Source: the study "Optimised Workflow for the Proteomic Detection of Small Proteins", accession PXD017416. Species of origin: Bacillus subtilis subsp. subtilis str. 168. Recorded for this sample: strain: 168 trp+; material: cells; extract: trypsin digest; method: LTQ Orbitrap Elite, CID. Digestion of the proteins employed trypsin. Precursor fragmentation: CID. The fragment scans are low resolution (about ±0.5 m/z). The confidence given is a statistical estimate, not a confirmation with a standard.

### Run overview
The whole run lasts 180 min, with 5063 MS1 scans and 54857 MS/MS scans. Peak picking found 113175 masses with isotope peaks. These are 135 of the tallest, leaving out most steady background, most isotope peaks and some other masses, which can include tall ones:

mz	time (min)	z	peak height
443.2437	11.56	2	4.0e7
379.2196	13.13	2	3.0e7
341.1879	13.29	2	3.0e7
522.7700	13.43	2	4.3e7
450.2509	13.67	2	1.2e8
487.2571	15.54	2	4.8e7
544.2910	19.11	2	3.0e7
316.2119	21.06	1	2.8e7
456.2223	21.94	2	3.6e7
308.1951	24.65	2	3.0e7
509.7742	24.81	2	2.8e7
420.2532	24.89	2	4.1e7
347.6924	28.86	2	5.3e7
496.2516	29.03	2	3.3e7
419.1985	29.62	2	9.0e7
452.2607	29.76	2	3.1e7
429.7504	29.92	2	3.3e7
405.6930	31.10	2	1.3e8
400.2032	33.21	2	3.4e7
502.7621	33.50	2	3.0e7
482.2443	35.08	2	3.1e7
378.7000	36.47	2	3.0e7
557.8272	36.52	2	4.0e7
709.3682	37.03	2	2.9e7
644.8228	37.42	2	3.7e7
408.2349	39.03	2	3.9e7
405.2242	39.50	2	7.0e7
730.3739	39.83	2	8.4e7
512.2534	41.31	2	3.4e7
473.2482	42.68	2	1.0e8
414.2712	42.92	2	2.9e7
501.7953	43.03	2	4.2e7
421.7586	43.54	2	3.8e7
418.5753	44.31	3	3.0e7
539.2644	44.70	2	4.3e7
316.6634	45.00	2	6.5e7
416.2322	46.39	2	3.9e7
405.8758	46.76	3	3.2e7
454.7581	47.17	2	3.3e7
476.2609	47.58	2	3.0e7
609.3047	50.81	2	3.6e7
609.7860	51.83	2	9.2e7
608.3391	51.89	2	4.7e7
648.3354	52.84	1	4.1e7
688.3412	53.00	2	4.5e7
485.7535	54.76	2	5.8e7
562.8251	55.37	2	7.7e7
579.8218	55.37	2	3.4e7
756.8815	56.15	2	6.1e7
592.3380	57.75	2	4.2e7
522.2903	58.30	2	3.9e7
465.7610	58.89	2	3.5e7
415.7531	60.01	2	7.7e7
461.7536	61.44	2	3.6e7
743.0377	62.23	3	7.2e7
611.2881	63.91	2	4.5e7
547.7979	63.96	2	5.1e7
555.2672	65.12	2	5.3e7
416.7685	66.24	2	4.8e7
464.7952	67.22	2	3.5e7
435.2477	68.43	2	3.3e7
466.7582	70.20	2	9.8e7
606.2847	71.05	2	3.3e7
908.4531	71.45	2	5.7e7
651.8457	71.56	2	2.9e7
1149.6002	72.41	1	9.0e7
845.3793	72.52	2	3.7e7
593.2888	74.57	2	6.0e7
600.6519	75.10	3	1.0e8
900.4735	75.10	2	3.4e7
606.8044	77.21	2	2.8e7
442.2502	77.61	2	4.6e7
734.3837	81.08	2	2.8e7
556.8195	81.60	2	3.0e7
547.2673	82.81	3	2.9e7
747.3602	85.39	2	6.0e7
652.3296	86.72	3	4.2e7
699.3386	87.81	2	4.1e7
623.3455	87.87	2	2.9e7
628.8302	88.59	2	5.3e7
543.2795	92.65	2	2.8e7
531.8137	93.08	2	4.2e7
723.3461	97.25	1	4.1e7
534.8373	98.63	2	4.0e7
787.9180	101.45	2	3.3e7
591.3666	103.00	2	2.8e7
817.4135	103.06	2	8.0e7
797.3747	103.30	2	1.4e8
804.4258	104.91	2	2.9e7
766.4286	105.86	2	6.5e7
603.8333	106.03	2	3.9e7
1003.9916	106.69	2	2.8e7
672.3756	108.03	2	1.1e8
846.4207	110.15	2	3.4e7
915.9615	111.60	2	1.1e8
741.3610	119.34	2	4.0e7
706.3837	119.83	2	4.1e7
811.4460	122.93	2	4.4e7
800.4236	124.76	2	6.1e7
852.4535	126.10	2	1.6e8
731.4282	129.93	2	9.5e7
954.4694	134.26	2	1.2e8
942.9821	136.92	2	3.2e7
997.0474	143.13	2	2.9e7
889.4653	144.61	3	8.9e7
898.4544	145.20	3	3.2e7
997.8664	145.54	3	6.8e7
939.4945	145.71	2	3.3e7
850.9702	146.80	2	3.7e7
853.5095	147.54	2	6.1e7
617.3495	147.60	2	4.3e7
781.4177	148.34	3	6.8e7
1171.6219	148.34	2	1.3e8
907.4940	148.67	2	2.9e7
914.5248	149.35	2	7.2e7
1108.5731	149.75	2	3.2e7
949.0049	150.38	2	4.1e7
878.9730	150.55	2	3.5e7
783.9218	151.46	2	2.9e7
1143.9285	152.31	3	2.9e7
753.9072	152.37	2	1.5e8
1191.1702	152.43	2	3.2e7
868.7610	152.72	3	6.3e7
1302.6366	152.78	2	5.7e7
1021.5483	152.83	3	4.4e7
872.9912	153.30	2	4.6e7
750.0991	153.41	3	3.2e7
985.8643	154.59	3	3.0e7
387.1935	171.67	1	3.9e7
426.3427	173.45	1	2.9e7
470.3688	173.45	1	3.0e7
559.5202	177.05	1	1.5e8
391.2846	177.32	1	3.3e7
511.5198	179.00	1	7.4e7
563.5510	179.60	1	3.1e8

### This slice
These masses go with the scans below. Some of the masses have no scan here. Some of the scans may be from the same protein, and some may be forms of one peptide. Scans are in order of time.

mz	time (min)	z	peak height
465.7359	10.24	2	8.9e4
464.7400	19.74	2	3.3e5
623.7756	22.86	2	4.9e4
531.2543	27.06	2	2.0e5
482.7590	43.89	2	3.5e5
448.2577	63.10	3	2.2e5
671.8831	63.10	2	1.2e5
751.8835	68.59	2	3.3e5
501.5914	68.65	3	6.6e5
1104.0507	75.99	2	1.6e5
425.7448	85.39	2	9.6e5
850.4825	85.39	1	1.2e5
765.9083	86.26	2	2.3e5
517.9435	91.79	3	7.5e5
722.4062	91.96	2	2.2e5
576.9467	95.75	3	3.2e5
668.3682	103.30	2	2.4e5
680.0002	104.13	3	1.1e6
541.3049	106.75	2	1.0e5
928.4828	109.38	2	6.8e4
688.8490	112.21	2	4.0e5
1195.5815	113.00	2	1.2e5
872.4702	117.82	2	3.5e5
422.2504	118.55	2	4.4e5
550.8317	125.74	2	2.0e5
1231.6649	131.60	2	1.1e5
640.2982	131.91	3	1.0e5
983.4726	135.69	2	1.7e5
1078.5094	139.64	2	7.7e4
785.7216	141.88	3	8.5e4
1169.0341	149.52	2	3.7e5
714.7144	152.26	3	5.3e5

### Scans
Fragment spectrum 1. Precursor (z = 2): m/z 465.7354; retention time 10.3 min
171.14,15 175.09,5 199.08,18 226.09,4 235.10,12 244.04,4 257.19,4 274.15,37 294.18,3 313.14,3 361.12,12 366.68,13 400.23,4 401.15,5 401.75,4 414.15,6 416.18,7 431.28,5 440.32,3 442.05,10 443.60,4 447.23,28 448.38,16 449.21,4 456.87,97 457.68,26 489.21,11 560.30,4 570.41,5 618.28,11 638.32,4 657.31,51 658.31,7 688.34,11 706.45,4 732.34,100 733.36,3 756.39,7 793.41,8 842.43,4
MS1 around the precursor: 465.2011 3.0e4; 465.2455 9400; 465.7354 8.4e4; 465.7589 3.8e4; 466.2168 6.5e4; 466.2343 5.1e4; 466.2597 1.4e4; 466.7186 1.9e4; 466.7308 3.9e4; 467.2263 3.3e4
Likeliest peptide: VVNEQGER - 99%
Ions assigned:
171.14,15[a(2)+] 175.09,5[y(1)+] 199.08,18[b(2)+] 226.09,4[?] 235.10,12[?] 244.04,4[?] 257.19,4[?] 274.15,37[?] 294.18,3[?] 313.14,3[b(3)+] 361.12,12[y(3)+] 366.68,13[y(6)++] 400.23,4[?] 401.15,5[?] 401.75,4[?] 414.15,6[?] 416.18,7[y(7)++] 431.28,5[?] 440.32,3[?] 442.05,10[?] 443.60,4[?] 447.23,28[?] 448.38,16[?] 449.21,4[?] 456.87,97[p-H2O++] 457.68,26[?] 489.21,11[y(4)+] 560.30,4[?] 570.41,5[b(5)+] 618.28,11[y(5)+] 638.32,4[?] 657.31,51[?] 658.31,7[?] 688.34,11[?] 706.45,4[?] 732.34,100[y(6)+] 733.36,3[y(6)+ 13C] 756.39,7[b(7)+] 793.41,8[?] 842.43,4[?]

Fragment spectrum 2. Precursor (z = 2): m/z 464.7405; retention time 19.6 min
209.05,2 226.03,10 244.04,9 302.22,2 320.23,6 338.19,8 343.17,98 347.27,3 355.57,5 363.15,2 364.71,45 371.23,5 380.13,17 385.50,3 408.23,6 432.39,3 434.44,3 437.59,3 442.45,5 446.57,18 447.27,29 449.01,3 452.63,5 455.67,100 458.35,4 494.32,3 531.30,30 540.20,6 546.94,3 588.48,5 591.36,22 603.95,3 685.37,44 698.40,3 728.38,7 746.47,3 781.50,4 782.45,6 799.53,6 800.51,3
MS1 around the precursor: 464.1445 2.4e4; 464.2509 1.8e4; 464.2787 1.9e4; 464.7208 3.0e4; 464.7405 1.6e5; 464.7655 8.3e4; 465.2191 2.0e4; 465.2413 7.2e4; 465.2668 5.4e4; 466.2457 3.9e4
Likeliest peptide: ENPGPSSIK - 99%
Ions assigned:
209.05,2[?] 226.03,10[b(2)-H2O+] 244.04,9[b(2)+] 302.22,2[?] 320.23,6[?] 338.19,8[?] 343.17,98[y(7)++] 347.27,3[y(3)+] 355.57,5[?] 363.15,2[?] 364.71,45[?] 371.23,5[?] 380.13,17[b(4)-H2O+] 385.50,3[?] 408.23,6[?] 432.39,3[?] 434.44,3[y(4)+] 437.59,3[?] 442.45,5[?] 446.57,18[?] 447.27,29[?] 449.01,3[?] 452.63,5[?] 455.67,100[p-H2O++] 458.35,4[?] 494.32,3[?] 531.30,30[y(5)+] 540.20,6[?] 546.94,3[?] 588.48,5[y(6)+] 591.36,22[?] 603.95,3[?] 685.37,44[y(7)+] 698.40,3[?] 728.38,7[?] 746.47,3[?] 781.50,4[y(8)-H2O+] 782.45,6[?] 799.53,6[y(8)+] 800.51,3[y(8)+ 13C]

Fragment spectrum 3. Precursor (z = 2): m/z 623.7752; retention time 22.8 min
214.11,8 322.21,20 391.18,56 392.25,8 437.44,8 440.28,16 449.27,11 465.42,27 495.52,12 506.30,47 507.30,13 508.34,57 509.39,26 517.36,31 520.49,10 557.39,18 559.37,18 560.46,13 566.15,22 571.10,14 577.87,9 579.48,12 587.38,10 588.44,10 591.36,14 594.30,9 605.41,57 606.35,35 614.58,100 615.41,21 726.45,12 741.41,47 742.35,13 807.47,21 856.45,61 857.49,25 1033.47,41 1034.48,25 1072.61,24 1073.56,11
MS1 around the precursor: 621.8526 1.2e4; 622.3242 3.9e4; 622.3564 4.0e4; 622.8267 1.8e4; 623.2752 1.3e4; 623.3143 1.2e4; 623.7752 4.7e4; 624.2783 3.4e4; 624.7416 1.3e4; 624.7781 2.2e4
Likeliest peptide: GRPEWDDSER - 99%
Ions assigned:
214.11,8[b(2)+] 322.21,20[?] 391.18,56[y(3)+] 392.25,8[y(3)+ 13C] 437.44,8[?] 440.28,16[b(4)+] 449.27,11[?] 465.42,27[?] 495.52,12[?] 506.30,47[y(4)+] 507.30,13[y(4)+ 13C] 508.34,57[?] 509.39,26[?] 517.36,31[y(8)++] 520.49,10[?] 557.39,18[?] 559.37,18[?] 560.46,13[?] 566.15,22[?] 571.10,14[?] 577.87,9[?] 579.48,12[?] 587.38,10[?] 588.44,10[?] 591.36,14[?] 594.30,9[?] 605.41,57[?] 606.35,35[?] 614.58,100[p-H2O++] 615.41,21[?] 726.45,12[?] 741.41,47[b(6)+] 742.35,13[b(6)+ 13C] 807.47,21[y(6)+] 856.45,61[b(7)+] 857.49,25[b(7)+ 13C] 1033.47,41[y(8)+] 1034.48,25[y(8)+ 13C] 1072.61,24[b(9)+] 1073.56,11[b(9)+ 13C]

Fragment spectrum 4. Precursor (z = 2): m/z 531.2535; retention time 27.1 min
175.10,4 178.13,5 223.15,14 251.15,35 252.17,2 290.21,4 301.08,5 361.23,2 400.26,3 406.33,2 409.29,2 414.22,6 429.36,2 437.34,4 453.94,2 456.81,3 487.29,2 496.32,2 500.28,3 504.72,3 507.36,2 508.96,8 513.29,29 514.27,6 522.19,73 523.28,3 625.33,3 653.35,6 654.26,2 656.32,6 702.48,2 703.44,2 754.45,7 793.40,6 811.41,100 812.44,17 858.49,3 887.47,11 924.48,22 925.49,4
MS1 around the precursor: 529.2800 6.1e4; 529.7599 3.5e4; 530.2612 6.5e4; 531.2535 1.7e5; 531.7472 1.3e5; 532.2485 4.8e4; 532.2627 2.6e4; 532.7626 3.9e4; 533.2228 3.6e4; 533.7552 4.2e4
Likeliest peptide: HLGTSEFDR - 99%
Ions assigned:
175.10,4[y(1)+] 178.13,5[?] 223.15,14[a(2)+] 251.15,35[b(2)+] 252.17,2[?] 290.21,4[?] 301.08,5[?] 361.23,2[?] 400.26,3[?] 406.33,2[y(7)++] 409.29,2[b(4)+] 414.22,6[?] 429.36,2[?] 437.34,4[y(3)+] 453.94,2[?] 456.81,3[?] 487.29,2[?] 496.32,2[b(5)+] 500.28,3[?] 504.72,3[?] 507.36,2[?] 508.96,8[?] 513.29,29[?] 514.27,6[?] 522.19,73[p-H2O++] 523.28,3[?] 625.33,3[b(6)+] 653.35,6[y(5)+] 654.26,2[y(5)+ 13C] 656.32,6[?] 702.48,2[?] 703.44,2[?] 754.45,7[?] 793.40,6[y(7)-H2O+] 811.41,100[y(7)+] 812.44,17[y(7)+ 13C] 858.49,3[?] 887.47,11[b(8)+] 924.48,22[y(8)+] 925.49,4[y(8)+ 13C]

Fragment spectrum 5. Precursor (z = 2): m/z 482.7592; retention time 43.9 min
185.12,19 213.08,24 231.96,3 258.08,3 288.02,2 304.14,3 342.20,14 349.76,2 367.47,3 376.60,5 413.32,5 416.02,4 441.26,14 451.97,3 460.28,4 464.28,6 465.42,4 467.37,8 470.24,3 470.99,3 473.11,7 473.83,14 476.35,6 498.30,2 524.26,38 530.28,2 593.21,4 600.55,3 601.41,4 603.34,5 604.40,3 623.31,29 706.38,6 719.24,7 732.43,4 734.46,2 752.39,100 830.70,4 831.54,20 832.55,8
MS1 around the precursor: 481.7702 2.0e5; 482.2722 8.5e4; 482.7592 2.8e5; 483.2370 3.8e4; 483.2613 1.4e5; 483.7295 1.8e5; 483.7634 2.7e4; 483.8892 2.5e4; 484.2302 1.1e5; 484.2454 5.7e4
Likeliest peptide: LVEVGYER - 99%
Ions assigned:
185.12,19[a(2)+] 213.08,24[b(2)+] 231.96,3[?] 258.08,3[?] 288.02,2[?] 304.14,3[y(2)+] 342.20,14[b(3)+] 349.76,2[?] 367.47,3[?] 376.60,5[?] 413.32,5[a(4)+] 416.02,4[?] 441.26,14[b(4)+] 451.97,3[?] 460.28,4[?] 464.28,6[?] 465.42,4[?] 467.37,8[y(3)+] 470.24,3[?] 470.99,3[?] 473.11,7[?] 473.83,14[p-H2O++] 476.35,6[?] 498.30,2[b(5)+] 524.26,38[y(4)+] 530.28,2[?] 593.21,4[?] 600.55,3[?] 601.41,4[?] 603.34,5[?] 604.40,3[?] 623.31,29[y(5)+] 706.38,6[?] 719.24,7[?] 732.43,4[?] 734.46,2[?] 752.39,100[y(6)+] 830.70,4[?] 831.54,20[?] 832.55,8[?]

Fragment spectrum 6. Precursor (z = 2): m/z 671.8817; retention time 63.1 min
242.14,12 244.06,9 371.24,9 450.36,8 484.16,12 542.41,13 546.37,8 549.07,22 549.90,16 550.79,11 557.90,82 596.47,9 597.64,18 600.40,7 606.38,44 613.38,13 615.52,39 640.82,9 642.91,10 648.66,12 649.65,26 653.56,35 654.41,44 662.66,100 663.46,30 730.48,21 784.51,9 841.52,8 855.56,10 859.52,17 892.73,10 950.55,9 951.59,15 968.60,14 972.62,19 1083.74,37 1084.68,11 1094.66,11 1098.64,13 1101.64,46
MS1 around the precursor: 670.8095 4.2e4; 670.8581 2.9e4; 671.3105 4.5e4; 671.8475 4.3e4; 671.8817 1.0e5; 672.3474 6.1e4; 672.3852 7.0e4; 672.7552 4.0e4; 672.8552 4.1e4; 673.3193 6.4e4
Likeliest peptide: IKELENKLDQL - 99%
Ions assigned:
242.14,12[b(2)+ or y(2)-H2O+] 244.06,9[?] 371.24,9[b(3)+] 450.36,8[?] 484.16,12[?] 542.41,13[b(9)++ or y(9)-H2O++] 546.37,8[?] 549.07,22[?] 549.90,16[?] 550.79,11[?] 557.90,82[?] 596.47,9[b(5)-NH3+] 597.64,18[?] 600.40,7[?] 606.38,44[b(10)++ or y(10)-H2O++] 613.38,13[b(5)+] 615.52,39[y(10)++] 640.82,9[?] 642.91,10[?] 648.66,12[?] 649.65,26[?] 653.56,35[?] 654.41,44[?] 662.66,100[p-H2O++] 663.46,30[?] 730.48,21[y(6)+] 784.51,9[?] 841.52,8[y(7)-H2O+] 855.56,10[b(7)+] 859.52,17[y(7)+] 892.73,10[?] 950.55,9[b(8)-H2O+] 951.59,15[b(8)-NH3+] 968.60,14[b(8)+] 972.62,19[y(8)+] 1083.74,37[b(9)+] 1084.68,11[b(9)+ 13C] 1094.66,11[?] 1098.64,13[?] 1101.64,46[y(9)+]

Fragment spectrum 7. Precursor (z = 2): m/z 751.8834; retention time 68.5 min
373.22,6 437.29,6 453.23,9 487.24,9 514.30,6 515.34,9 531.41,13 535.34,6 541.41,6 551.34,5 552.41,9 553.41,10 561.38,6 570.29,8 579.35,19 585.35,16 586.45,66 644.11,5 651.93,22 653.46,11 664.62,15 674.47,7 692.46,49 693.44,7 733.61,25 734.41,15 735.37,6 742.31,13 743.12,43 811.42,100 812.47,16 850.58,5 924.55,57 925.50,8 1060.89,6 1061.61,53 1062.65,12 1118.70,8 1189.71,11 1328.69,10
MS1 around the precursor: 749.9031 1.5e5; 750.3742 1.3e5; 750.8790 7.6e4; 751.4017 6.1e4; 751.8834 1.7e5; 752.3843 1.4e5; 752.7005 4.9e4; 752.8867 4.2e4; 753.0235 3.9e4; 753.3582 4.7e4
Relative to scan 4, the neutral mass is about 441.26 Da heavier. The peaks in common include scan 4's y(3)+, y(5)+, y(7)+ and y(8)+. Moved by the same mass: that scan's b(2)+ to 692.46 (b(6)+ here), b(4)+ to 850.58 (b(8)+ here), b(8)+ to 1328.69 (b(12)+ here).
Likeliest peptide: SLIQHLGTSEFDR - 99%
Ions assigned:
373.22,6[?] 437.29,6[y(3)+] 453.23,9[?] 487.24,9[?] 514.30,6[?] 515.34,9[?] 531.41,13[y(9)++] 535.34,6[?] 541.41,6[?] 551.34,5[a(5)+] 552.41,9[?] 553.41,10[?] 561.38,6[b(5)-H2O+] 570.29,8[?] 579.35,19[b(5)+] 585.35,16[?] 586.45,66[y(10)-H2O++] 644.11,5[?] 651.93,22[y(11)++] 653.46,11[y(5)+] 664.62,15[?] 674.47,7[b(6)-H2O+] 692.46,49[b(6)+] 693.44,7[b(6)+ 13C] 733.61,25[?] 734.41,15[?] 735.37,6[?] 742.31,13[?] 743.12,43[p-H2O++] 811.42,100[y(7)+] 812.47,16[y(7)+ 13C] 850.58,5[b(8)+] 924.55,57[y(8)+] 925.50,8[y(8)+ 13C] 1060.89,6[?] 1061.61,53[y(9)+] 1062.65,12[y(9)+ 13C] 1118.70,8[?] 1189.71,11[y(10)+] 1328.69,10[b(12)+]

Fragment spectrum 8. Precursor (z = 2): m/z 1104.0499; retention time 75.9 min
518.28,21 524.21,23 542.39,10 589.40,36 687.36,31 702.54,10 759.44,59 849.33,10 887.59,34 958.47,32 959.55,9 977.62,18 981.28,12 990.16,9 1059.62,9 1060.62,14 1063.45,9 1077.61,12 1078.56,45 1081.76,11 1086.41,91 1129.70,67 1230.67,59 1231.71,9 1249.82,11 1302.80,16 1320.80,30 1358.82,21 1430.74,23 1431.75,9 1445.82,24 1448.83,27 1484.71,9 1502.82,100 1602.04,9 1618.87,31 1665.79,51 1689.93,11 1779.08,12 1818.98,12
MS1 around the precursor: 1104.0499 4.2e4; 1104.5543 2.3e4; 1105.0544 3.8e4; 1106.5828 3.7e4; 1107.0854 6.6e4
Likeliest peptide: EVTVLYGSQTGNAQGLAENAGK - 99%
Ions assigned:
518.28,21[y(5)+] 524.21,23[?] 542.39,10[b(5)+] 589.40,36[y(6)+] 687.36,31[?] 702.54,10[y(7)+] 759.44,59[y(8)+] 849.33,10[?] 887.59,34[y(9)+] 958.47,32[y(10)+] 959.55,9[?] 977.62,18[b(9)+] 981.28,12[y(20)-H2O++] 990.16,9[y(20)++] 1059.62,9[?] 1060.62,14[b(10)-H2O+] 1063.45,9[?] 1077.61,12[?] 1078.56,45[b(10)+] 1081.76,11[?] 1086.41,91[?] 1129.70,67[y(12)+] 1230.67,59[y(13)+] 1231.71,9[?] 1249.82,11[b(12)+] 1302.80,16[b(13)-H2O+] 1320.80,30[b(13)+] 1358.82,21[y(14)+] 1430.74,23[b(14)-H2O+] 1431.75,9[?] 1445.82,24[y(15)+] 1448.83,27[b(14)+] 1484.71,9[y(16)-H2O+] 1502.82,100[y(16)+] 1602.04,9[?] 1618.87,31[b(16)+] 1665.79,51[y(17)+] 1689.93,11[b(17)+] 1779.08,12[y(18)+] 1818.98,12[b(18)+]

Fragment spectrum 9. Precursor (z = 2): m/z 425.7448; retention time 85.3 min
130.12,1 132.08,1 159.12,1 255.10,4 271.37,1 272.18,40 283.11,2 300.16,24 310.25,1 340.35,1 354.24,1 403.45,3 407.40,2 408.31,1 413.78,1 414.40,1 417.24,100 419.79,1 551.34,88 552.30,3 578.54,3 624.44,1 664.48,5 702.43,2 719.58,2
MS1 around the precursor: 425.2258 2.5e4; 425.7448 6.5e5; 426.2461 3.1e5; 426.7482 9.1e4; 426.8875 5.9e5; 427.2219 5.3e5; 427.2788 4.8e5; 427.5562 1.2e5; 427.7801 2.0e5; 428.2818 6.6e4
Likeliest peptide: WIGSFLK - 90%
Ions assigned:
130.12,1[?] 132.08,1[?] 159.12,1[?] 255.10,4[?] 271.37,1[?] 272.18,40[a(2)+] 283.11,2[b(2)-NH3+] 300.16,24[b(2)+] 310.25,1[?] 340.35,1[?] 354.24,1[?] 403.45,3[?] 407.40,2[?] 408.31,1[?] 413.78,1[?] 414.40,1[?] 417.24,100[p-H2O++] 419.79,1[?] 551.34,88[y(5)+] 552.30,3[y(5)+ 13C] 578.54,3[?] 624.44,1[?] 664.48,5[y(6)+] 702.43,2[?] 719.58,2[?]

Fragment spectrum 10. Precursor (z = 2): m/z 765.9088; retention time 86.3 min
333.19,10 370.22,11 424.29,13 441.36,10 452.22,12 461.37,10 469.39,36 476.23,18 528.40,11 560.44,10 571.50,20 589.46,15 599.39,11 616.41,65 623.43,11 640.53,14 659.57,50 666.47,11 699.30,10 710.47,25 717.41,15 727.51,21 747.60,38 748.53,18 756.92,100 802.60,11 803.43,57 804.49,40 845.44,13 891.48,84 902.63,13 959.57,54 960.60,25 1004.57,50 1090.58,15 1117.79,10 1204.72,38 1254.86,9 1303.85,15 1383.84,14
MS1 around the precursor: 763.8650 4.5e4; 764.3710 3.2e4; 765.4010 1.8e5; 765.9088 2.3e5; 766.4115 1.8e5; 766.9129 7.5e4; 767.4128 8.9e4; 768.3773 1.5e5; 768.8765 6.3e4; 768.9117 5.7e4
Likeliest peptide: QVVSLISSQIDADR - 99%
Ions assigned:
333.19,10[?] 370.22,11[?] 424.29,13[?] 441.36,10[?] 452.22,12[?] 461.37,10[?] 469.39,36[?] 476.23,18[y(4)+] 528.40,11[?] 560.44,10[?] 571.50,20[?] 589.46,15[y(5)+] 599.39,11[?] 616.41,65[?] 623.43,11[b(6)-NH3+] 640.53,14[b(6)+] 659.57,50[?] 666.47,11[?] 699.30,10[?] 710.47,25[b(7)-NH3+] 717.41,15[y(6)+] 727.51,21[b(7)+] 747.60,38[?] 748.53,18[?] 756.92,100[p-H2O++] 802.60,11[?] 803.43,57[?] 804.49,40[y(7)+] 845.44,13[?] 891.48,84[y(8)+] 902.63,13[?] 959.57,54[?] 960.60,25[?] 1004.57,50[y(9)+] 1090.58,15[?] 1117.79,10[y(10)+] 1204.72,38[y(11)+] 1254.86,9[?] 1303.85,15[y(12)+] 1383.84,14[?]

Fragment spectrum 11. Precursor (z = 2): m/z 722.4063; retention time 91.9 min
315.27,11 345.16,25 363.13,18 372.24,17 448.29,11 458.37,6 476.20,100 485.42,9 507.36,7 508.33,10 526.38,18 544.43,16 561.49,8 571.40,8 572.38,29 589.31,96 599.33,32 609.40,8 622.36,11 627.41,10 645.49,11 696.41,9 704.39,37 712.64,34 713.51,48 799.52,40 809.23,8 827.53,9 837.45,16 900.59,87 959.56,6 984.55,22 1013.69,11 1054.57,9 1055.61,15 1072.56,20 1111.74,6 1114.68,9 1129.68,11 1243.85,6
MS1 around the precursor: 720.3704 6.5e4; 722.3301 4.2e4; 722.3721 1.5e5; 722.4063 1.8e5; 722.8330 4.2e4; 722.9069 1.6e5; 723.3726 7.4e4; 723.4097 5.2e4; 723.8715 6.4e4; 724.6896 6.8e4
Likeliest peptide: SIETLTSINIGPAK - 99%
Ions assigned:
315.27,11[y(3)+] 345.16,25[?] 363.13,18[?] 372.24,17[y(4)+] 448.29,11[?] 458.37,6[?] 476.20,100[?] 485.42,9[y(5)+] 507.36,7[y(10)++] 508.33,10[?] 526.38,18[b(5)-H2O+] 544.43,16[b(5)+] 561.49,8[?] 571.40,8[?] 572.38,29[?] 589.31,96[?] 599.33,32[y(6)+] 609.40,8[?] 622.36,11[y(12)++] 627.41,10[b(6)-H2O+] 645.49,11[b(6)+] 696.41,9[?] 704.39,37[?] 712.64,34[y(7)+] 713.51,48[p-H2O++] 799.52,40[y(8)+] 809.23,8[?] 827.53,9[b(8)-H2O+] 837.45,16[?] 900.59,87[y(9)+] 959.56,6[b(9)+] 984.55,22[?] 1013.69,11[y(10)+] 1054.57,9[b(10)-H2O+] 1055.61,15[b(10)-NH3+] 1072.56,20[b(10)+] 1111.74,6[b(11)-H2O+] 1114.68,9[y(11)+] 1129.68,11[b(11)+] 1243.85,6[y(12)+]

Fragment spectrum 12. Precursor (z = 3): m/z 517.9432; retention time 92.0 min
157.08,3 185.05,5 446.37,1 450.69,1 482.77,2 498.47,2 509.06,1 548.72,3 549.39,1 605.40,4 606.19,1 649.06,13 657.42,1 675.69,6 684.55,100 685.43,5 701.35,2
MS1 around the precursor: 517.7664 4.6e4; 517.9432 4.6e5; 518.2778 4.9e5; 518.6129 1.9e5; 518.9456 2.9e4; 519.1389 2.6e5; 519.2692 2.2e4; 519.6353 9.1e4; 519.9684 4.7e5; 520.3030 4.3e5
Likeliest peptide: AIQEWFKTNSSLK - 75%
Ions assigned:
157.08,3[a(2)+] 185.05,5[b(2)+] 446.37,1[?] 450.69,1[?] 482.77,2[?] 498.47,2[?] 509.06,1[?] 548.72,3[?] 549.39,1[?] 605.40,4[?] 606.19,1[?] 649.06,13[y(6)+] 657.42,1[?] 675.69,6[?] 684.55,100[y(11)++] 685.43,5[?] 701.35,2[?]

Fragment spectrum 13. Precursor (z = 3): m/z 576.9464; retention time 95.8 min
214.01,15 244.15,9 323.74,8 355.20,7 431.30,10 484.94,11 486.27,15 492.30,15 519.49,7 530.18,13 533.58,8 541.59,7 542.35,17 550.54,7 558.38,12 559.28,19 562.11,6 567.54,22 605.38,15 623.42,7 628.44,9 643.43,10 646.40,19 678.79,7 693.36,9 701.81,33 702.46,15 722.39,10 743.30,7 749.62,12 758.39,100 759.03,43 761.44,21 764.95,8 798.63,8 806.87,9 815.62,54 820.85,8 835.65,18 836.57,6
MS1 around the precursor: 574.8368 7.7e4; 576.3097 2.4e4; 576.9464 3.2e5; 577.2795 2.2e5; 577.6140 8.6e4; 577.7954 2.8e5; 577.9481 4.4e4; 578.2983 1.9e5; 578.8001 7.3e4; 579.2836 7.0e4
Likeliest peptide: VNLFHEDLDC(cam)LEPK - 99%
Ions assigned:
214.01,15[b(2)+] 244.15,9[y(2)+] 323.74,8[y(5)++] 355.20,7[y(3)-H2O+] 431.30,10[?] 484.94,11[b(8)++] 486.27,15[y(4)+] 492.30,15[?] 519.49,7[?] 530.18,13[?] 533.58,8[?] 541.59,7[?] 542.35,17[b(9)++] 550.54,7[?] 558.38,12[?] 559.28,19[?] 562.11,6[?] 567.54,22[?] 605.38,15[?] 623.42,7[?] 628.44,9[y(10)++] 643.43,10[?] 646.40,19[y(5)+] 678.79,7[b(11)++] 693.36,9[?] 701.81,33[y(11)++] 702.46,15[?] 722.39,10[b(6)-H2O+] 743.30,7[?] 749.62,12[?] 758.39,100[y(12)++] 759.03,43[?] 761.44,21[y(6)+] 764.95,8[?] 798.63,8[?] 806.87,9[?] 815.62,54[y(13)++] 820.85,8[?] 835.65,18[?] 836.57,6[?]

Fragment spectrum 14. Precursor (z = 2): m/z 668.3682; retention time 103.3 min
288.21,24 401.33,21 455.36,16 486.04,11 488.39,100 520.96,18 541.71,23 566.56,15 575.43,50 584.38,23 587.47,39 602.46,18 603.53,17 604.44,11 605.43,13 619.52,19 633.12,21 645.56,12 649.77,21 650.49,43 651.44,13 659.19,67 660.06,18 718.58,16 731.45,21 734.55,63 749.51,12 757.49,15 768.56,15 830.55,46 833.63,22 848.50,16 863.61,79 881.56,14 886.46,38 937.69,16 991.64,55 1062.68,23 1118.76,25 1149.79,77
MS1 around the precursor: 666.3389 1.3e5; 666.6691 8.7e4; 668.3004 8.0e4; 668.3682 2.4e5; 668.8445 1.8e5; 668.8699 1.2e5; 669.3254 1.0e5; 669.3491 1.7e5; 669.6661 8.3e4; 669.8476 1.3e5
Likeliest peptide: SVSAQEFVSILR - 99%
Ions assigned:
288.21,24[y(2)+] 401.33,21[y(3)+] 455.36,16[b(5)-H2O+] 486.04,11[?] 488.39,100[y(4)+] 520.96,18[?] 541.71,23[?] 566.56,15[y(10)-H2O++] 575.43,50[y(10)++] 584.38,23[b(6)-H2O+] 587.47,39[y(5)+] 602.46,18[b(6)+] 603.53,17[?] 604.44,11[?] 605.43,13[?] 619.52,19[?] 633.12,21[?] 645.56,12[?] 649.77,21[?] 650.49,43[?] 651.44,13[?] 659.19,67[p-H2O++] 660.06,18[?] 718.58,16[?] 731.45,21[b(7)-H2O+] 734.55,63[y(6)+] 749.51,12[b(7)+] 757.49,15[?] 768.56,15[?] 830.55,46[b(8)-H2O+] 833.63,22[?] 848.50,16[b(8)+] 863.61,79[y(7)+] 881.56,14[?] 886.46,38[?] 937.69,16[?] 991.64,55[y(8)+] 1062.68,23[y(9)+] 1118.76,25[?] 1149.79,77[y(10)+]

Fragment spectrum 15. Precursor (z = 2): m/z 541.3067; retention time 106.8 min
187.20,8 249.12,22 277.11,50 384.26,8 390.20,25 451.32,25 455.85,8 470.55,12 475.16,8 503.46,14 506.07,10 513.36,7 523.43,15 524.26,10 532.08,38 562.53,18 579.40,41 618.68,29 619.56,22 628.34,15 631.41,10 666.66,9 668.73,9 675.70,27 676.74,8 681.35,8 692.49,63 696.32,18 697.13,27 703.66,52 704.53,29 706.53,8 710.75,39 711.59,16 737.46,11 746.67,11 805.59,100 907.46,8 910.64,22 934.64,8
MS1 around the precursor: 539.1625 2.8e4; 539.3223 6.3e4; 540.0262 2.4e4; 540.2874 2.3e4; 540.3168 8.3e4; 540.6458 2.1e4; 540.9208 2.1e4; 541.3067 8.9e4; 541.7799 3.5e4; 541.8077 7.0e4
Likeliest peptide: FEILQYIR - 99%
Ions assigned:
187.20,8[?] 249.12,22[a(2)+] 277.11,50[b(2)+] 384.26,8[?] 390.20,25[b(3)+] 451.32,25[y(3)+] 455.85,8[?] 470.55,12[?] 475.16,8[?] 503.46,14[b(4)+] 506.07,10[?] 513.36,7[?] 523.43,15[?] 524.26,10[?] 532.08,38[p-H2O++] 562.53,18[?] 579.40,41[y(4)+] 618.68,29[?] 619.56,22[?] 628.34,15[?] 631.41,10[b(5)+] 666.66,9[?] 668.73,9[?] 675.70,27[?] 676.74,8[?] 681.35,8[?] 692.49,63[y(5)+] 696.32,18[?] 697.13,27[?] 703.66,52[?] 704.53,29[?] 706.53,8[?] 710.75,39[?] 711.59,16[?] 737.46,11[?] 746.67,11[?] 805.59,100[y(6)+] 907.46,8[b(7)+] 910.64,22[?] 934.64,8[y(7)+]

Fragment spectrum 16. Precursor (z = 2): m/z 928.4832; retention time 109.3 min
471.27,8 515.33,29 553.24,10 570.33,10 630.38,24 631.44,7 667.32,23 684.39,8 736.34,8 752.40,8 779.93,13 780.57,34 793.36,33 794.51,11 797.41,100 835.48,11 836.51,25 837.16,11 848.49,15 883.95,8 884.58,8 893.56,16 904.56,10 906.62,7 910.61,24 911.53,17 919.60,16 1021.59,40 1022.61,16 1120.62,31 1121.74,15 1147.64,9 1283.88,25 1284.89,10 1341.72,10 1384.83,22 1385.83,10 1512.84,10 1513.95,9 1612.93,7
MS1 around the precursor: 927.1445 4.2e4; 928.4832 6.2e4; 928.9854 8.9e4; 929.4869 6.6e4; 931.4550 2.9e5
Likeliest peptide: FPVQTYVVEYN(deam)GALVR - 99%
Ions assigned:
471.27,8[?] 515.33,29[y(5)+] 553.24,10[?] 570.33,10[?] 630.38,24[y(6)+] 631.44,7[y(6)+ 13C] 667.32,23[?] 684.39,8[?] 736.34,8[b(6)+] 752.40,8[?] 779.93,13[?] 780.57,34[?] 793.36,33[y(7)+] 794.51,11[y(7)+ 13C] 797.41,100[y(14)-H2O++] 835.48,11[b(7)+] 836.51,25[?] 837.16,11[?] 848.49,15[?] 883.95,8[?] 884.58,8[?] 893.56,16[?] 904.56,10[y(8)-H2O+] 906.62,7[a(8)+] 910.61,24[?] 911.53,17[?] 919.60,16[p-H2O++] 1021.59,40[y(9)+] 1022.61,16[y(9)+ 13C] 1120.62,31[y(10)+] 1121.74,15[y(10)+ 13C] 1147.64,9[?] 1283.88,25[y(11)+] 1284.89,10[y(11)+ 13C] 1341.72,10[b(11)+] 1384.83,22[y(12)+] 1385.83,10[y(12)+ 13C] 1512.84,10[y(13)+] 1513.95,9[y(13)+ 13C] 1612.93,7[?]

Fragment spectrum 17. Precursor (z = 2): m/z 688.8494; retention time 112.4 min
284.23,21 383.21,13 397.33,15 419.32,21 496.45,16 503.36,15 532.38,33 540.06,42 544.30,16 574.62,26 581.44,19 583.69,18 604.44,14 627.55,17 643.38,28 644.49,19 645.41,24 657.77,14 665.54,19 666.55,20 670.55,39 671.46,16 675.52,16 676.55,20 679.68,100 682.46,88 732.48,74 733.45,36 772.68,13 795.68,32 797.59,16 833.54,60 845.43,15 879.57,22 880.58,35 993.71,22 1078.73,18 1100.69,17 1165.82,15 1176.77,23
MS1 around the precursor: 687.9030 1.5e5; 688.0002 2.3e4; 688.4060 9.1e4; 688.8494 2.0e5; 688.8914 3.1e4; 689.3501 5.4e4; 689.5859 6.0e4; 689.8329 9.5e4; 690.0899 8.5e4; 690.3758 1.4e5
Likeliest peptide: VTDDLTSLLEDR - 99%
Ions assigned:
284.23,21[?] 383.21,13[?] 397.33,15[?] 419.32,21[y(3)+] 496.45,16[?] 503.36,15[?] 532.38,33[y(4)+] 540.06,42[?] 544.30,16[b(5)+] 574.62,26[?] 581.44,19[?] 583.69,18[?] 604.44,14[?] 627.55,17[?] 643.38,28[?] 644.49,19[?] 645.41,24[y(5)+ or b(6)+] 657.77,14[?] 665.54,19[?] 666.55,20[?] 670.55,39[?] 671.46,16[?] 675.52,16[?] 676.55,20[?] 679.68,100[p-H2O++] 682.46,88[?] 732.48,74[y(6)+] 733.45,36[y(6)+ 13C] 772.68,13[?] 795.68,32[?] 797.59,16[?] 833.54,60[y(7)+] 845.43,15[b(8)+] 879.57,22[?] 880.58,35[?] 993.71,22[?] 1078.73,18[?] 1100.69,17[?] 1165.82,15[?] 1176.77,23[y(10)+]

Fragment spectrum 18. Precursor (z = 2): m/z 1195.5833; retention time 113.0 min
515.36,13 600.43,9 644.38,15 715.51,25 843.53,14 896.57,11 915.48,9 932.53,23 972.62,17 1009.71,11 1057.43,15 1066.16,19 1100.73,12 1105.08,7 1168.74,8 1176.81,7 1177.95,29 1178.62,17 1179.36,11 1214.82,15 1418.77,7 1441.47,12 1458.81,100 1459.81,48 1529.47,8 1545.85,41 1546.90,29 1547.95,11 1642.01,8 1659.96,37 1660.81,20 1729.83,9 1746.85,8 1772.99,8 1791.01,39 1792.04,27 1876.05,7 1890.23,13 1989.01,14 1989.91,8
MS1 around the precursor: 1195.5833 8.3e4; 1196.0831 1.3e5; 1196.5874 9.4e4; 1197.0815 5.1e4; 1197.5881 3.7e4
Likeliest peptide: MQLQVMNSPFNQEQAELLNR - 99%
Ions assigned:
515.36,13[y(4)+] 600.43,9[b(5)+] 644.38,15[y(5)+] 715.51,25[y(6)+] 843.53,14[y(7)+] 896.57,11[?] 915.48,9[b(8)-NH3+] 932.53,23[b(8)+] 972.62,17[y(8)+] 1009.71,11[y(17)++] 1057.43,15[?] 1066.16,19[y(18)++] 1100.73,12[y(9)+] 1105.08,7[?] 1168.74,8[?] 1176.81,7[b(10)+] 1177.95,29[?] 1178.62,17[?] 1179.36,11[?] 1214.82,15[y(10)+] 1418.77,7[b(12)+] 1441.47,12[?] 1458.81,100[y(12)+] 1459.81,48[y(12)+ 13C] 1529.47,8[?] 1545.85,41[y(13)+] 1546.90,29[y(13)+ 13C] 1547.95,11[?] 1642.01,8[y(14)-H2O+] 1659.96,37[y(14)+] 1660.81,20[y(14)+ 13C] 1729.83,9[b(15)-NH3+] 1746.85,8[b(15)+] 1772.99,8[y(15)-H2O+] 1791.01,39[y(15)+] 1792.04,27[y(15)+ 13C] 1876.05,7[b(16)+] 1890.23,13[y(16)+] 1989.01,14[b(17)+] 1989.91,8[b(17)+ 13C]

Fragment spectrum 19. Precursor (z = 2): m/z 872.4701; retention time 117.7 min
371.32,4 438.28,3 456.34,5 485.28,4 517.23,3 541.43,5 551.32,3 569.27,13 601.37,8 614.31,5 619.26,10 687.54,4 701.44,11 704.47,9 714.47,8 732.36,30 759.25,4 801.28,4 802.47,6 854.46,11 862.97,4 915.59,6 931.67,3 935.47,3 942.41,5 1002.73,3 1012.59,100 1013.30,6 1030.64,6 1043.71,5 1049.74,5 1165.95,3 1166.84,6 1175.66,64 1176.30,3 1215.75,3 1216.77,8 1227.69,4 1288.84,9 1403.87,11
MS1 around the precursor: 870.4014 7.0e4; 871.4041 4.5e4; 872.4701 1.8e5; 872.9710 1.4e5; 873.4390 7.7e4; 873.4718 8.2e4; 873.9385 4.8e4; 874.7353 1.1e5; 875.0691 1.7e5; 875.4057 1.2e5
Likeliest peptide: GGIIDIYPLTSENPVR - 99%
Ions assigned:
371.32,4[y(3)+] 438.28,3[b(5)-H2O+] 456.34,5[b(5)+] 485.28,4[y(4)+] 517.23,3[?] 541.43,5[a(6)+] 551.32,3[b(6)-H2O+] 569.27,13[b(6)+] 601.37,8[?] 614.31,5[y(5)+] 619.26,10[?] 687.54,4[?] 701.44,11[y(6)+] 704.47,9[a(7)+] 714.47,8[b(7)-H2O+] 732.36,30[b(7)+] 759.25,4[y(13)++] 801.28,4[?] 802.47,6[y(7)+] 854.46,11[?] 862.97,4[?] 915.59,6[y(8)+] 931.67,3[?] 935.47,3[?] 942.41,5[b(9)+] 1002.73,3[?] 1012.59,100[y(9)+] 1013.30,6[?] 1030.64,6[?] 1043.71,5[b(10)+] 1049.74,5[?] 1165.95,3[?] 1166.84,6[?] 1175.66,64[y(10)+] 1176.30,3[?] 1215.75,3[?] 1216.77,8[?] 1227.69,4[?] 1288.84,9[y(11)+] 1403.87,11[y(12)+]

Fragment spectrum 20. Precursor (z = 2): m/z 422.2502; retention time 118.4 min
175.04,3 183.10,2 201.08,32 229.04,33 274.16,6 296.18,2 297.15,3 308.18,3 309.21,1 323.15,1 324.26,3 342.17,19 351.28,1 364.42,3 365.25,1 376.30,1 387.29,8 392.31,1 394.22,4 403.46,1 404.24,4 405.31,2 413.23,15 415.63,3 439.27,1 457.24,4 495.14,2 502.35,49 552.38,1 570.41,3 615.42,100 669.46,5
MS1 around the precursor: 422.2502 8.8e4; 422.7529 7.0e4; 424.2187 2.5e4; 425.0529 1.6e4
Likeliest peptide: DLLDLVR - 99%
Ions assigned:
175.04,3[y(1)+] 183.10,2[?] 201.08,32[a(2)+] 229.04,33[b(2)+] 274.16,6[y(2)+] 296.18,2[?] 297.15,3[?] 308.18,3[y(5)++] 309.21,1[?] 323.15,1[?] 324.26,3[b(3)-H2O+] 342.17,19[b(3)+] 351.28,1[?] 364.42,3[?] 365.25,1[?] 376.30,1[?] 387.29,8[y(3)+] 392.31,1[?] 394.22,4[?] 403.46,1[?] 404.24,4[?] 405.31,2[?] 413.23,15[p-H2O++] 415.63,3[?] 439.27,1[b(4)-H2O+] 457.24,4[b(4)+] 495.14,2[?] 502.35,49[y(4)+] 552.38,1[?] 570.41,3[b(5)+] 615.42,100[y(5)+] 669.46,5[b(6)+]

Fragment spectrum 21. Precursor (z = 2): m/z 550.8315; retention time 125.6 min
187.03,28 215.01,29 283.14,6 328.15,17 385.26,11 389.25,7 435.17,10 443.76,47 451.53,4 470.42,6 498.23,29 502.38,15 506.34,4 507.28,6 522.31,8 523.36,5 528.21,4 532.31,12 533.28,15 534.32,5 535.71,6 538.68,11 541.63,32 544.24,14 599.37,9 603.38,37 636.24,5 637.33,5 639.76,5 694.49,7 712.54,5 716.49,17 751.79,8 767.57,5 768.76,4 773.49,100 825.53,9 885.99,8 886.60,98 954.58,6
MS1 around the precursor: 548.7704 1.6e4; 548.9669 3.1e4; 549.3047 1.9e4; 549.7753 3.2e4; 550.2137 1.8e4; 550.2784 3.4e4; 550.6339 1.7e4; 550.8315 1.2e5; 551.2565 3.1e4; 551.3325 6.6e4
Likeliest peptide: DVLGLTLLEK - 99%
Ions assigned:
187.03,28[a(2)+] 215.01,29[b(2)+] 283.14,6[?] 328.15,17[b(3)+] 385.26,11[b(4)+] 389.25,7[y(3)+] 435.17,10[?] 443.76,47[y(8)++] 451.53,4[?] 470.42,6[a(5)+] 498.23,29[b(5)+] 502.38,15[y(4)+] 506.34,4[?] 507.28,6[?] 522.31,8[?] 523.36,5[?] 528.21,4[?] 532.31,12[?] 533.28,15[?] 534.32,5[?] 535.71,6[?] 538.68,11[?] 541.63,32[p-H2O++] 544.24,14[?] 599.37,9[b(6)+] 603.38,37[y(5)+] 636.24,5[?] 637.33,5[?] 639.76,5[?] 694.49,7[b(7)-H2O+] 712.54,5[b(7)+] 716.49,17[y(6)+] 751.79,8[?] 767.57,5[?] 768.76,4[?] 773.49,100[y(7)+] 825.53,9[b(8)+] 885.99,8[?] 886.60,98[y(8)+] 954.58,6[b(9)+]

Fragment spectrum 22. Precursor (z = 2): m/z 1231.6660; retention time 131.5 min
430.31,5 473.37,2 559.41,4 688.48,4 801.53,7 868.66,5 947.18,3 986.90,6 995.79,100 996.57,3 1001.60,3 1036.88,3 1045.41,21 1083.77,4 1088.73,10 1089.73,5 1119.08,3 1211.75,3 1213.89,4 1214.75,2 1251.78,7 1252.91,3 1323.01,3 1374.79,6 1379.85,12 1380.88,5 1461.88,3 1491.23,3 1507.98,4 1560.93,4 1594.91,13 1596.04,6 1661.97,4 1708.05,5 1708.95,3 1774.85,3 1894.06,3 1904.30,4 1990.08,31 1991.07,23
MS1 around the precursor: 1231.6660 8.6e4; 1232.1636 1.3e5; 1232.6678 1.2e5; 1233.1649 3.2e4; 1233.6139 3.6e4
Likeliest peptide: LLFVPGQLSQGAYSSIIEEPSVK - 99%
Ions assigned:
430.31,5[y(4)+] 473.37,2[b(4)+] 559.41,4[y(5)+] 688.48,4[y(6)+] 801.53,7[y(7)+] 868.66,5[b(8)+] 947.18,3[y(18)++] 986.90,6[?] 995.79,100[y(19)++] 996.57,3[?] 1001.60,3[y(9)+] 1036.88,3[?] 1045.41,21[y(20)++] 1083.77,4[b(10)+] 1088.73,10[y(10)+] 1089.73,5[y(10)+ 13C] 1119.08,3[?] 1211.75,3[b(12)+] 1213.89,4[?] 1214.75,2[?] 1251.78,7[y(11)+] 1252.91,3[y(11)+ 13C] 1323.01,3[?] 1374.79,6[b(13)+] 1379.85,12[y(13)+] 1380.88,5[y(13)+ 13C] 1461.88,3[b(14)+] 1491.23,3[?] 1507.98,4[y(14)+] 1560.93,4[?] 1594.91,13[y(15)+] 1596.04,6[y(15)+ 13C] 1661.97,4[b(16)+] 1708.05,5[y(16)+] 1708.95,3[y(16)+ 13C] 1774.85,3[?] 1894.06,3[?] 1904.30,4[b(18)+] 1990.08,31[y(19)+] 1991.07,23[y(19)+ 13C]

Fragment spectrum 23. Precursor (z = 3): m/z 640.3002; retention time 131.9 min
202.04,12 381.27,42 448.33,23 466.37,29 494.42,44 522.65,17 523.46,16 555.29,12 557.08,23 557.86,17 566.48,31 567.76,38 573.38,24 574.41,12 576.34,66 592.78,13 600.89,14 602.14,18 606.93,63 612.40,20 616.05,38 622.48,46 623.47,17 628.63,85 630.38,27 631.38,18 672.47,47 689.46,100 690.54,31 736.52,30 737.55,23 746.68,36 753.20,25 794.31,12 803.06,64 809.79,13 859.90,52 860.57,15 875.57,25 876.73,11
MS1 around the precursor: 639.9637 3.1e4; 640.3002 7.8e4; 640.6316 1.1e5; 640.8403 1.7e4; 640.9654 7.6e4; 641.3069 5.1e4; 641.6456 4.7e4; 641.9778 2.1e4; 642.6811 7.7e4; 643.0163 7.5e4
Likeliest peptide: no confident match

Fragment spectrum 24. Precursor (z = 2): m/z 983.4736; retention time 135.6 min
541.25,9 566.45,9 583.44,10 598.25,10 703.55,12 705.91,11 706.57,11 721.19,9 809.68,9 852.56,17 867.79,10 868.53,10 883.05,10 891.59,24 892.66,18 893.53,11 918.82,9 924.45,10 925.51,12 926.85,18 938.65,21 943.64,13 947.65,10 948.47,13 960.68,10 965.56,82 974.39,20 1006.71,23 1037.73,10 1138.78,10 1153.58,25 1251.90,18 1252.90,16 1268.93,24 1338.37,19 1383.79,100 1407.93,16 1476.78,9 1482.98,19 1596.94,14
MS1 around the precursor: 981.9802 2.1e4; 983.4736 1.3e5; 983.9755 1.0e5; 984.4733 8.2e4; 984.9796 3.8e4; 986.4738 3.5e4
Likeliest peptide: IAGGANVDDFNWTDVLMK - 99%
Ions assigned:
541.25,9[?] 566.45,9[b(7)-NH3+] 583.44,10[b(7)+] 598.25,10[?] 703.55,12[?] 705.91,11[?] 706.57,11[y(6)+] 721.19,9[?] 809.68,9[?] 852.56,17[?] 867.79,10[?] 868.53,10[?] 883.05,10[?] 891.59,24[y(16)++] 892.66,18[y(7)+] 893.53,11[y(7)+ 13C] 918.82,9[?] 924.45,10[?] 925.51,12[?] 926.85,18[?] 938.65,21[?] 943.64,13[b(10)-NH3+] 947.65,10[?] 948.47,13[?] 960.68,10[b(10)+] 965.56,82[?] 974.39,20[?] 1006.71,23[y(8)+] 1037.73,10[?] 1138.78,10[?] 1153.58,25[?] 1251.90,18[?] 1252.90,16[?] 1268.93,24[?] 1338.37,19[?] 1383.79,100[y(11)+] 1407.93,16[?] 1476.78,9[b(14)+] 1482.98,19[y(12)+] 1596.94,14[y(13)+]

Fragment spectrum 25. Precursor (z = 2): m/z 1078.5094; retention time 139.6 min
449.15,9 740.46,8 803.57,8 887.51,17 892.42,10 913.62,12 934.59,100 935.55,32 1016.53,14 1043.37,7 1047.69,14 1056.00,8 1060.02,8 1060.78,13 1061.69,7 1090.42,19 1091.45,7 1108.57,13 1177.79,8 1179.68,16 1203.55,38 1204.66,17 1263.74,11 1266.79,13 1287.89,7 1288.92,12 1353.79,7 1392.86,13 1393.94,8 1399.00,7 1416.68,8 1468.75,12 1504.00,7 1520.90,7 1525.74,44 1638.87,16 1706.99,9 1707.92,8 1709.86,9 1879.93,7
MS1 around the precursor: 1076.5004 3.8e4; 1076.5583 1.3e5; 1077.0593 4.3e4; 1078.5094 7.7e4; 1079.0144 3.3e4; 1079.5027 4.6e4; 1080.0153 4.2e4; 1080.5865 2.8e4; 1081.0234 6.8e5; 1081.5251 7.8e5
Likeliest peptide: FSVLALGDSSYEFFC(cam)QTGK - 99%
Ions assigned:
449.15,9[?] 740.46,8[y(6)+] 803.57,8[b(8)+] 887.51,17[y(7)+] 892.42,10[?] 913.62,12[?] 934.59,100[?] 935.55,32[?] 1016.53,14[y(8)+] 1043.37,7[?] 1047.69,14[?] 1056.00,8[?] 1060.02,8[?] 1060.78,13[?] 1061.69,7[?] 1090.42,19[?] 1091.45,7[?] 1108.57,13[?] 1177.79,8[?] 1179.68,16[y(9)+] 1203.55,38[?] 1204.66,17[?] 1263.74,11[?] 1266.79,13[y(10)+] 1287.89,7[?] 1288.92,12[?] 1353.79,7[y(11)+] 1392.86,13[?] 1393.94,8[?] 1399.00,7[?] 1416.68,8[b(13)+] 1468.75,12[y(12)+] 1504.00,7[?] 1520.90,7[?] 1525.74,44[y(13)+] 1638.87,16[y(14)+] 1706.99,9[?] 1707.92,8[?] 1709.86,9[y(15)+] 1879.93,7[?]

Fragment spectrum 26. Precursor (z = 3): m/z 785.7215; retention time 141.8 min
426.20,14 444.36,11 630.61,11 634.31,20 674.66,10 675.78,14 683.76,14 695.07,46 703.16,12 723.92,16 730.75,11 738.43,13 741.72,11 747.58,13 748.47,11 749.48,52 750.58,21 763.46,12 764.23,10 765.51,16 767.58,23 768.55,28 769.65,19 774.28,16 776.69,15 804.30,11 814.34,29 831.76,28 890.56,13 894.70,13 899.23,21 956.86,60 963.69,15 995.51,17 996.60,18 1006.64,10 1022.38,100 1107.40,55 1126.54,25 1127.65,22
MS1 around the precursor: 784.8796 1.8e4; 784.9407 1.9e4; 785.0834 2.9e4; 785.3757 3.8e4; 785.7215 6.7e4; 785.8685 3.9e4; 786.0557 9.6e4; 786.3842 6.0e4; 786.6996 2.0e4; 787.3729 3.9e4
Likeliest peptide: AAGLMDGLSLHYYTIPGDFWK - 90%
Ions assigned:
426.20,14[?] 444.36,11[b(5)+] 630.61,11[?] 634.31,20[y(5)-H2O+] 674.66,10[?] 675.78,14[?] 683.76,14[?] 695.07,46[?] 703.16,12[?] 723.92,16[?] 730.75,11[?] 738.43,13[b(14)-H2O++ or y(19)+++] 741.72,11[?] 747.58,13[b(14)++] 748.47,11[?] 749.48,52[y(6)+] 750.58,21[y(6)+ 13C] 763.46,12[?] 764.23,10[?] 765.51,16[?] 767.58,23[?] 768.55,28[?] 769.65,19[?] 774.28,16[?] 776.69,15[?] 804.30,11[b(15)++] 814.34,29[y(13)++] 831.76,28[?] 890.56,13[?] 894.70,13[?] 899.23,21[y(15)++] 956.86,60[y(16)++] 963.69,15[y(8)+] 995.51,17[?] 996.60,18[?] 1006.64,10[?] 1022.38,100[y(17)++] 1107.40,55[y(19)++] 1126.54,25[y(9)+] 1127.65,22[y(9)+ 13C]

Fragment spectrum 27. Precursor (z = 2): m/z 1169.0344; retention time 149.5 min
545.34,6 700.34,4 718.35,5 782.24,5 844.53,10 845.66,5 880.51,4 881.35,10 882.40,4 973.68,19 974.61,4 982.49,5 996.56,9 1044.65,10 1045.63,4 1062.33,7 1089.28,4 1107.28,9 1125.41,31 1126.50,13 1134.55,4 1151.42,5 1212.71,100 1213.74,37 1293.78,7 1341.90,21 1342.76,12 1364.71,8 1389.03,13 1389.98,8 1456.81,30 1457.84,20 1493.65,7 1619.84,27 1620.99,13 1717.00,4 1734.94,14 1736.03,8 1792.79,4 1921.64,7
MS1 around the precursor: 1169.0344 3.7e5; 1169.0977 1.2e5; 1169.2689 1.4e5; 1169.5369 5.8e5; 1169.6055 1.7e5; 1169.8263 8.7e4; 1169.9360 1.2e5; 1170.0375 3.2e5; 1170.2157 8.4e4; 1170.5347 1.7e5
Likeliest peptide: VDC(cam)DLDYDEPAAEWLEGVLK - 99%
Ions assigned:
545.34,6[y(5)+] 700.34,4[b(6)-H2O+] 718.35,5[b(6)+] 782.24,5[?] 844.53,10[y(7)+] 845.66,5[y(7)+ 13C] 880.51,4[?] 881.35,10[b(7)+] 882.40,4[b(7)+ 13C] 973.68,19[y(8)+] 974.61,4[y(8)+ 13C] 982.49,5[?] 996.56,9[b(8)+] 1044.65,10[y(9)+] 1045.63,4[y(9)+ 13C] 1062.33,7[y(18)++] 1089.28,4[?] 1107.28,9[b(9)-H2O+] 1125.41,31[b(9)+] 1126.50,13[b(9)+ 13C] 1134.55,4[?] 1151.42,5[?] 1212.71,100[y(11)+] 1213.74,37[y(11)+ 13C] 1293.78,7[b(11)+] 1341.90,21[y(12)+] 1342.76,12[y(12)+ 13C] 1364.71,8[b(12)+] 1389.03,13[?] 1389.98,8[?] 1456.81,30[y(13)+] 1457.84,20[y(13)+ 13C] 1493.65,7[b(13)+] 1619.84,27[y(14)+] 1620.99,13[y(14)+ 13C] 1717.00,4[y(15)-H2O+] 1734.94,14[y(15)+] 1736.03,8[y(15)+ 13C] 1792.79,4[b(15)+] 1921.64,7[b(16)+]

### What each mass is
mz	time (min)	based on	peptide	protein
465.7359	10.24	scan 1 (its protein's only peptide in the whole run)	VVNEQGER	yxaI (rests on one peptide)
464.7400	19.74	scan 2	ENPGPSSIK	plsC
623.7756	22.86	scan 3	GRPEWDDSER	ywfO
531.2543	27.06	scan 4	HLGTSEFDR	pth
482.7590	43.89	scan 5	LVEVGYER	mfd
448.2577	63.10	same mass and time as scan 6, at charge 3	IKELENKLDQL	plsC
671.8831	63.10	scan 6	IKELENKLDQL	plsC
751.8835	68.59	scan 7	SLIQHLGTSEFDR	pth
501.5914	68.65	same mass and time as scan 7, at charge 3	SLIQHLGTSEFDR	pth
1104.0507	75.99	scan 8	EVTVLYGSQTGNAQGLAENAGK	cysJ
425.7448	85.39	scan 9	WIGSFLK	plsC
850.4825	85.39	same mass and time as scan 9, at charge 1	WIGSFLK	plsC
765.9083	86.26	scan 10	QVVSLISSQIDADR	ywfO
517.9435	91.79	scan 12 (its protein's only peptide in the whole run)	AIQEWFKTNSSLK (uncertain)	Type I restriction enzyme endonuclease subunit (A0AAP1E5G0), if the peptide is right (rests on one peptide)
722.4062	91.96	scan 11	SIETLTSINIGPAK	mfd
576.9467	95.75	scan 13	VNLFHEDLDC(cam)LEPK	yxeI
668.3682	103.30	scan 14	SVSAQEFVSILR	cysJ
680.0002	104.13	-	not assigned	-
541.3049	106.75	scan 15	FEILQYIR	cggR
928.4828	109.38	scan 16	FPVQTYVVEYN(deam)GALVR	mfd
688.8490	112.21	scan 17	VTDDLTSLLEDR	mfd
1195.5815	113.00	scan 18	MQLQVMNSPFNQEQAELLNR	cysJ
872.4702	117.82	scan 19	GGIIDIYPLTSENPVR	mfd
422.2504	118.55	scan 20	DLLDLVR	cysJ
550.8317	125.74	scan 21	DVLGLTLLEK	cggR
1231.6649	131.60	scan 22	LLFVPGQLSQGAYSSIIEEPSVK	cggR
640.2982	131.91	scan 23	not assigned	-
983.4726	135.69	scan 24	IAGGANVDDFNWTDVLMK	abf2
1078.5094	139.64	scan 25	FSVLALGDSSYEFFC(cam)QTGK	cysJ
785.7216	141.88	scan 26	AAGLMDGLSLHYYTIPGDFWK	abf2
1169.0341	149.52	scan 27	VDC(cam)DLDYDEPAAEWLEGVLK	cysJ
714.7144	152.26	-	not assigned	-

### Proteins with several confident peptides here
- Scans 2, 6 and 9: 3 peptides of 1-acyl-sn-glycerol-3-phosphate acyltransferase (plsC, O07584). These scans cover residues 70-76, 86-94 and 189-199 of its 199 residues.
- Scans 3 and 10: 2 peptides of Uncharacterized protein YwfO (ywfO, P39651). These scans cover residues 82-91 and 161-174 of its 433 residues.
- Scans 4 and 7: 2 peptides of Peptidyl-tRNA hydrolase (pth, P37470). These scans cover residues 116-128 of its 188 residues.
- Scans 5, 11, 16, 17 and 19: 5 peptides of Transcription-repair-coupling factor (mfd, P37474). These scans cover residues 66-77, 157-164, 178-193, 214-227 and 807-822 of its 1177 residues.
- Scans 8, 14, 18, 20, 25 and 27: 6 peptides of Sulfite reductase [NADPH] flavoprotein alpha-component (cysJ, O32214). These scans cover residues 1-20, 67-88, 152-170, 188-207, 364-370 and 376-387 of its 605 residues.
- Scans 15, 21 and 22: 3 peptides of Central glycolytic genes regulator (cggR, O32253). These scans cover residues 23-30, 90-99 and 203-225 of its 340 residues.
- Scans 24 and 26: 2 peptides of Intracellular exo-alpha-L-arabinofuranosidase 2 (abf2, P94552). These scans cover residues 207-224 and 226-246 of its 495 residues.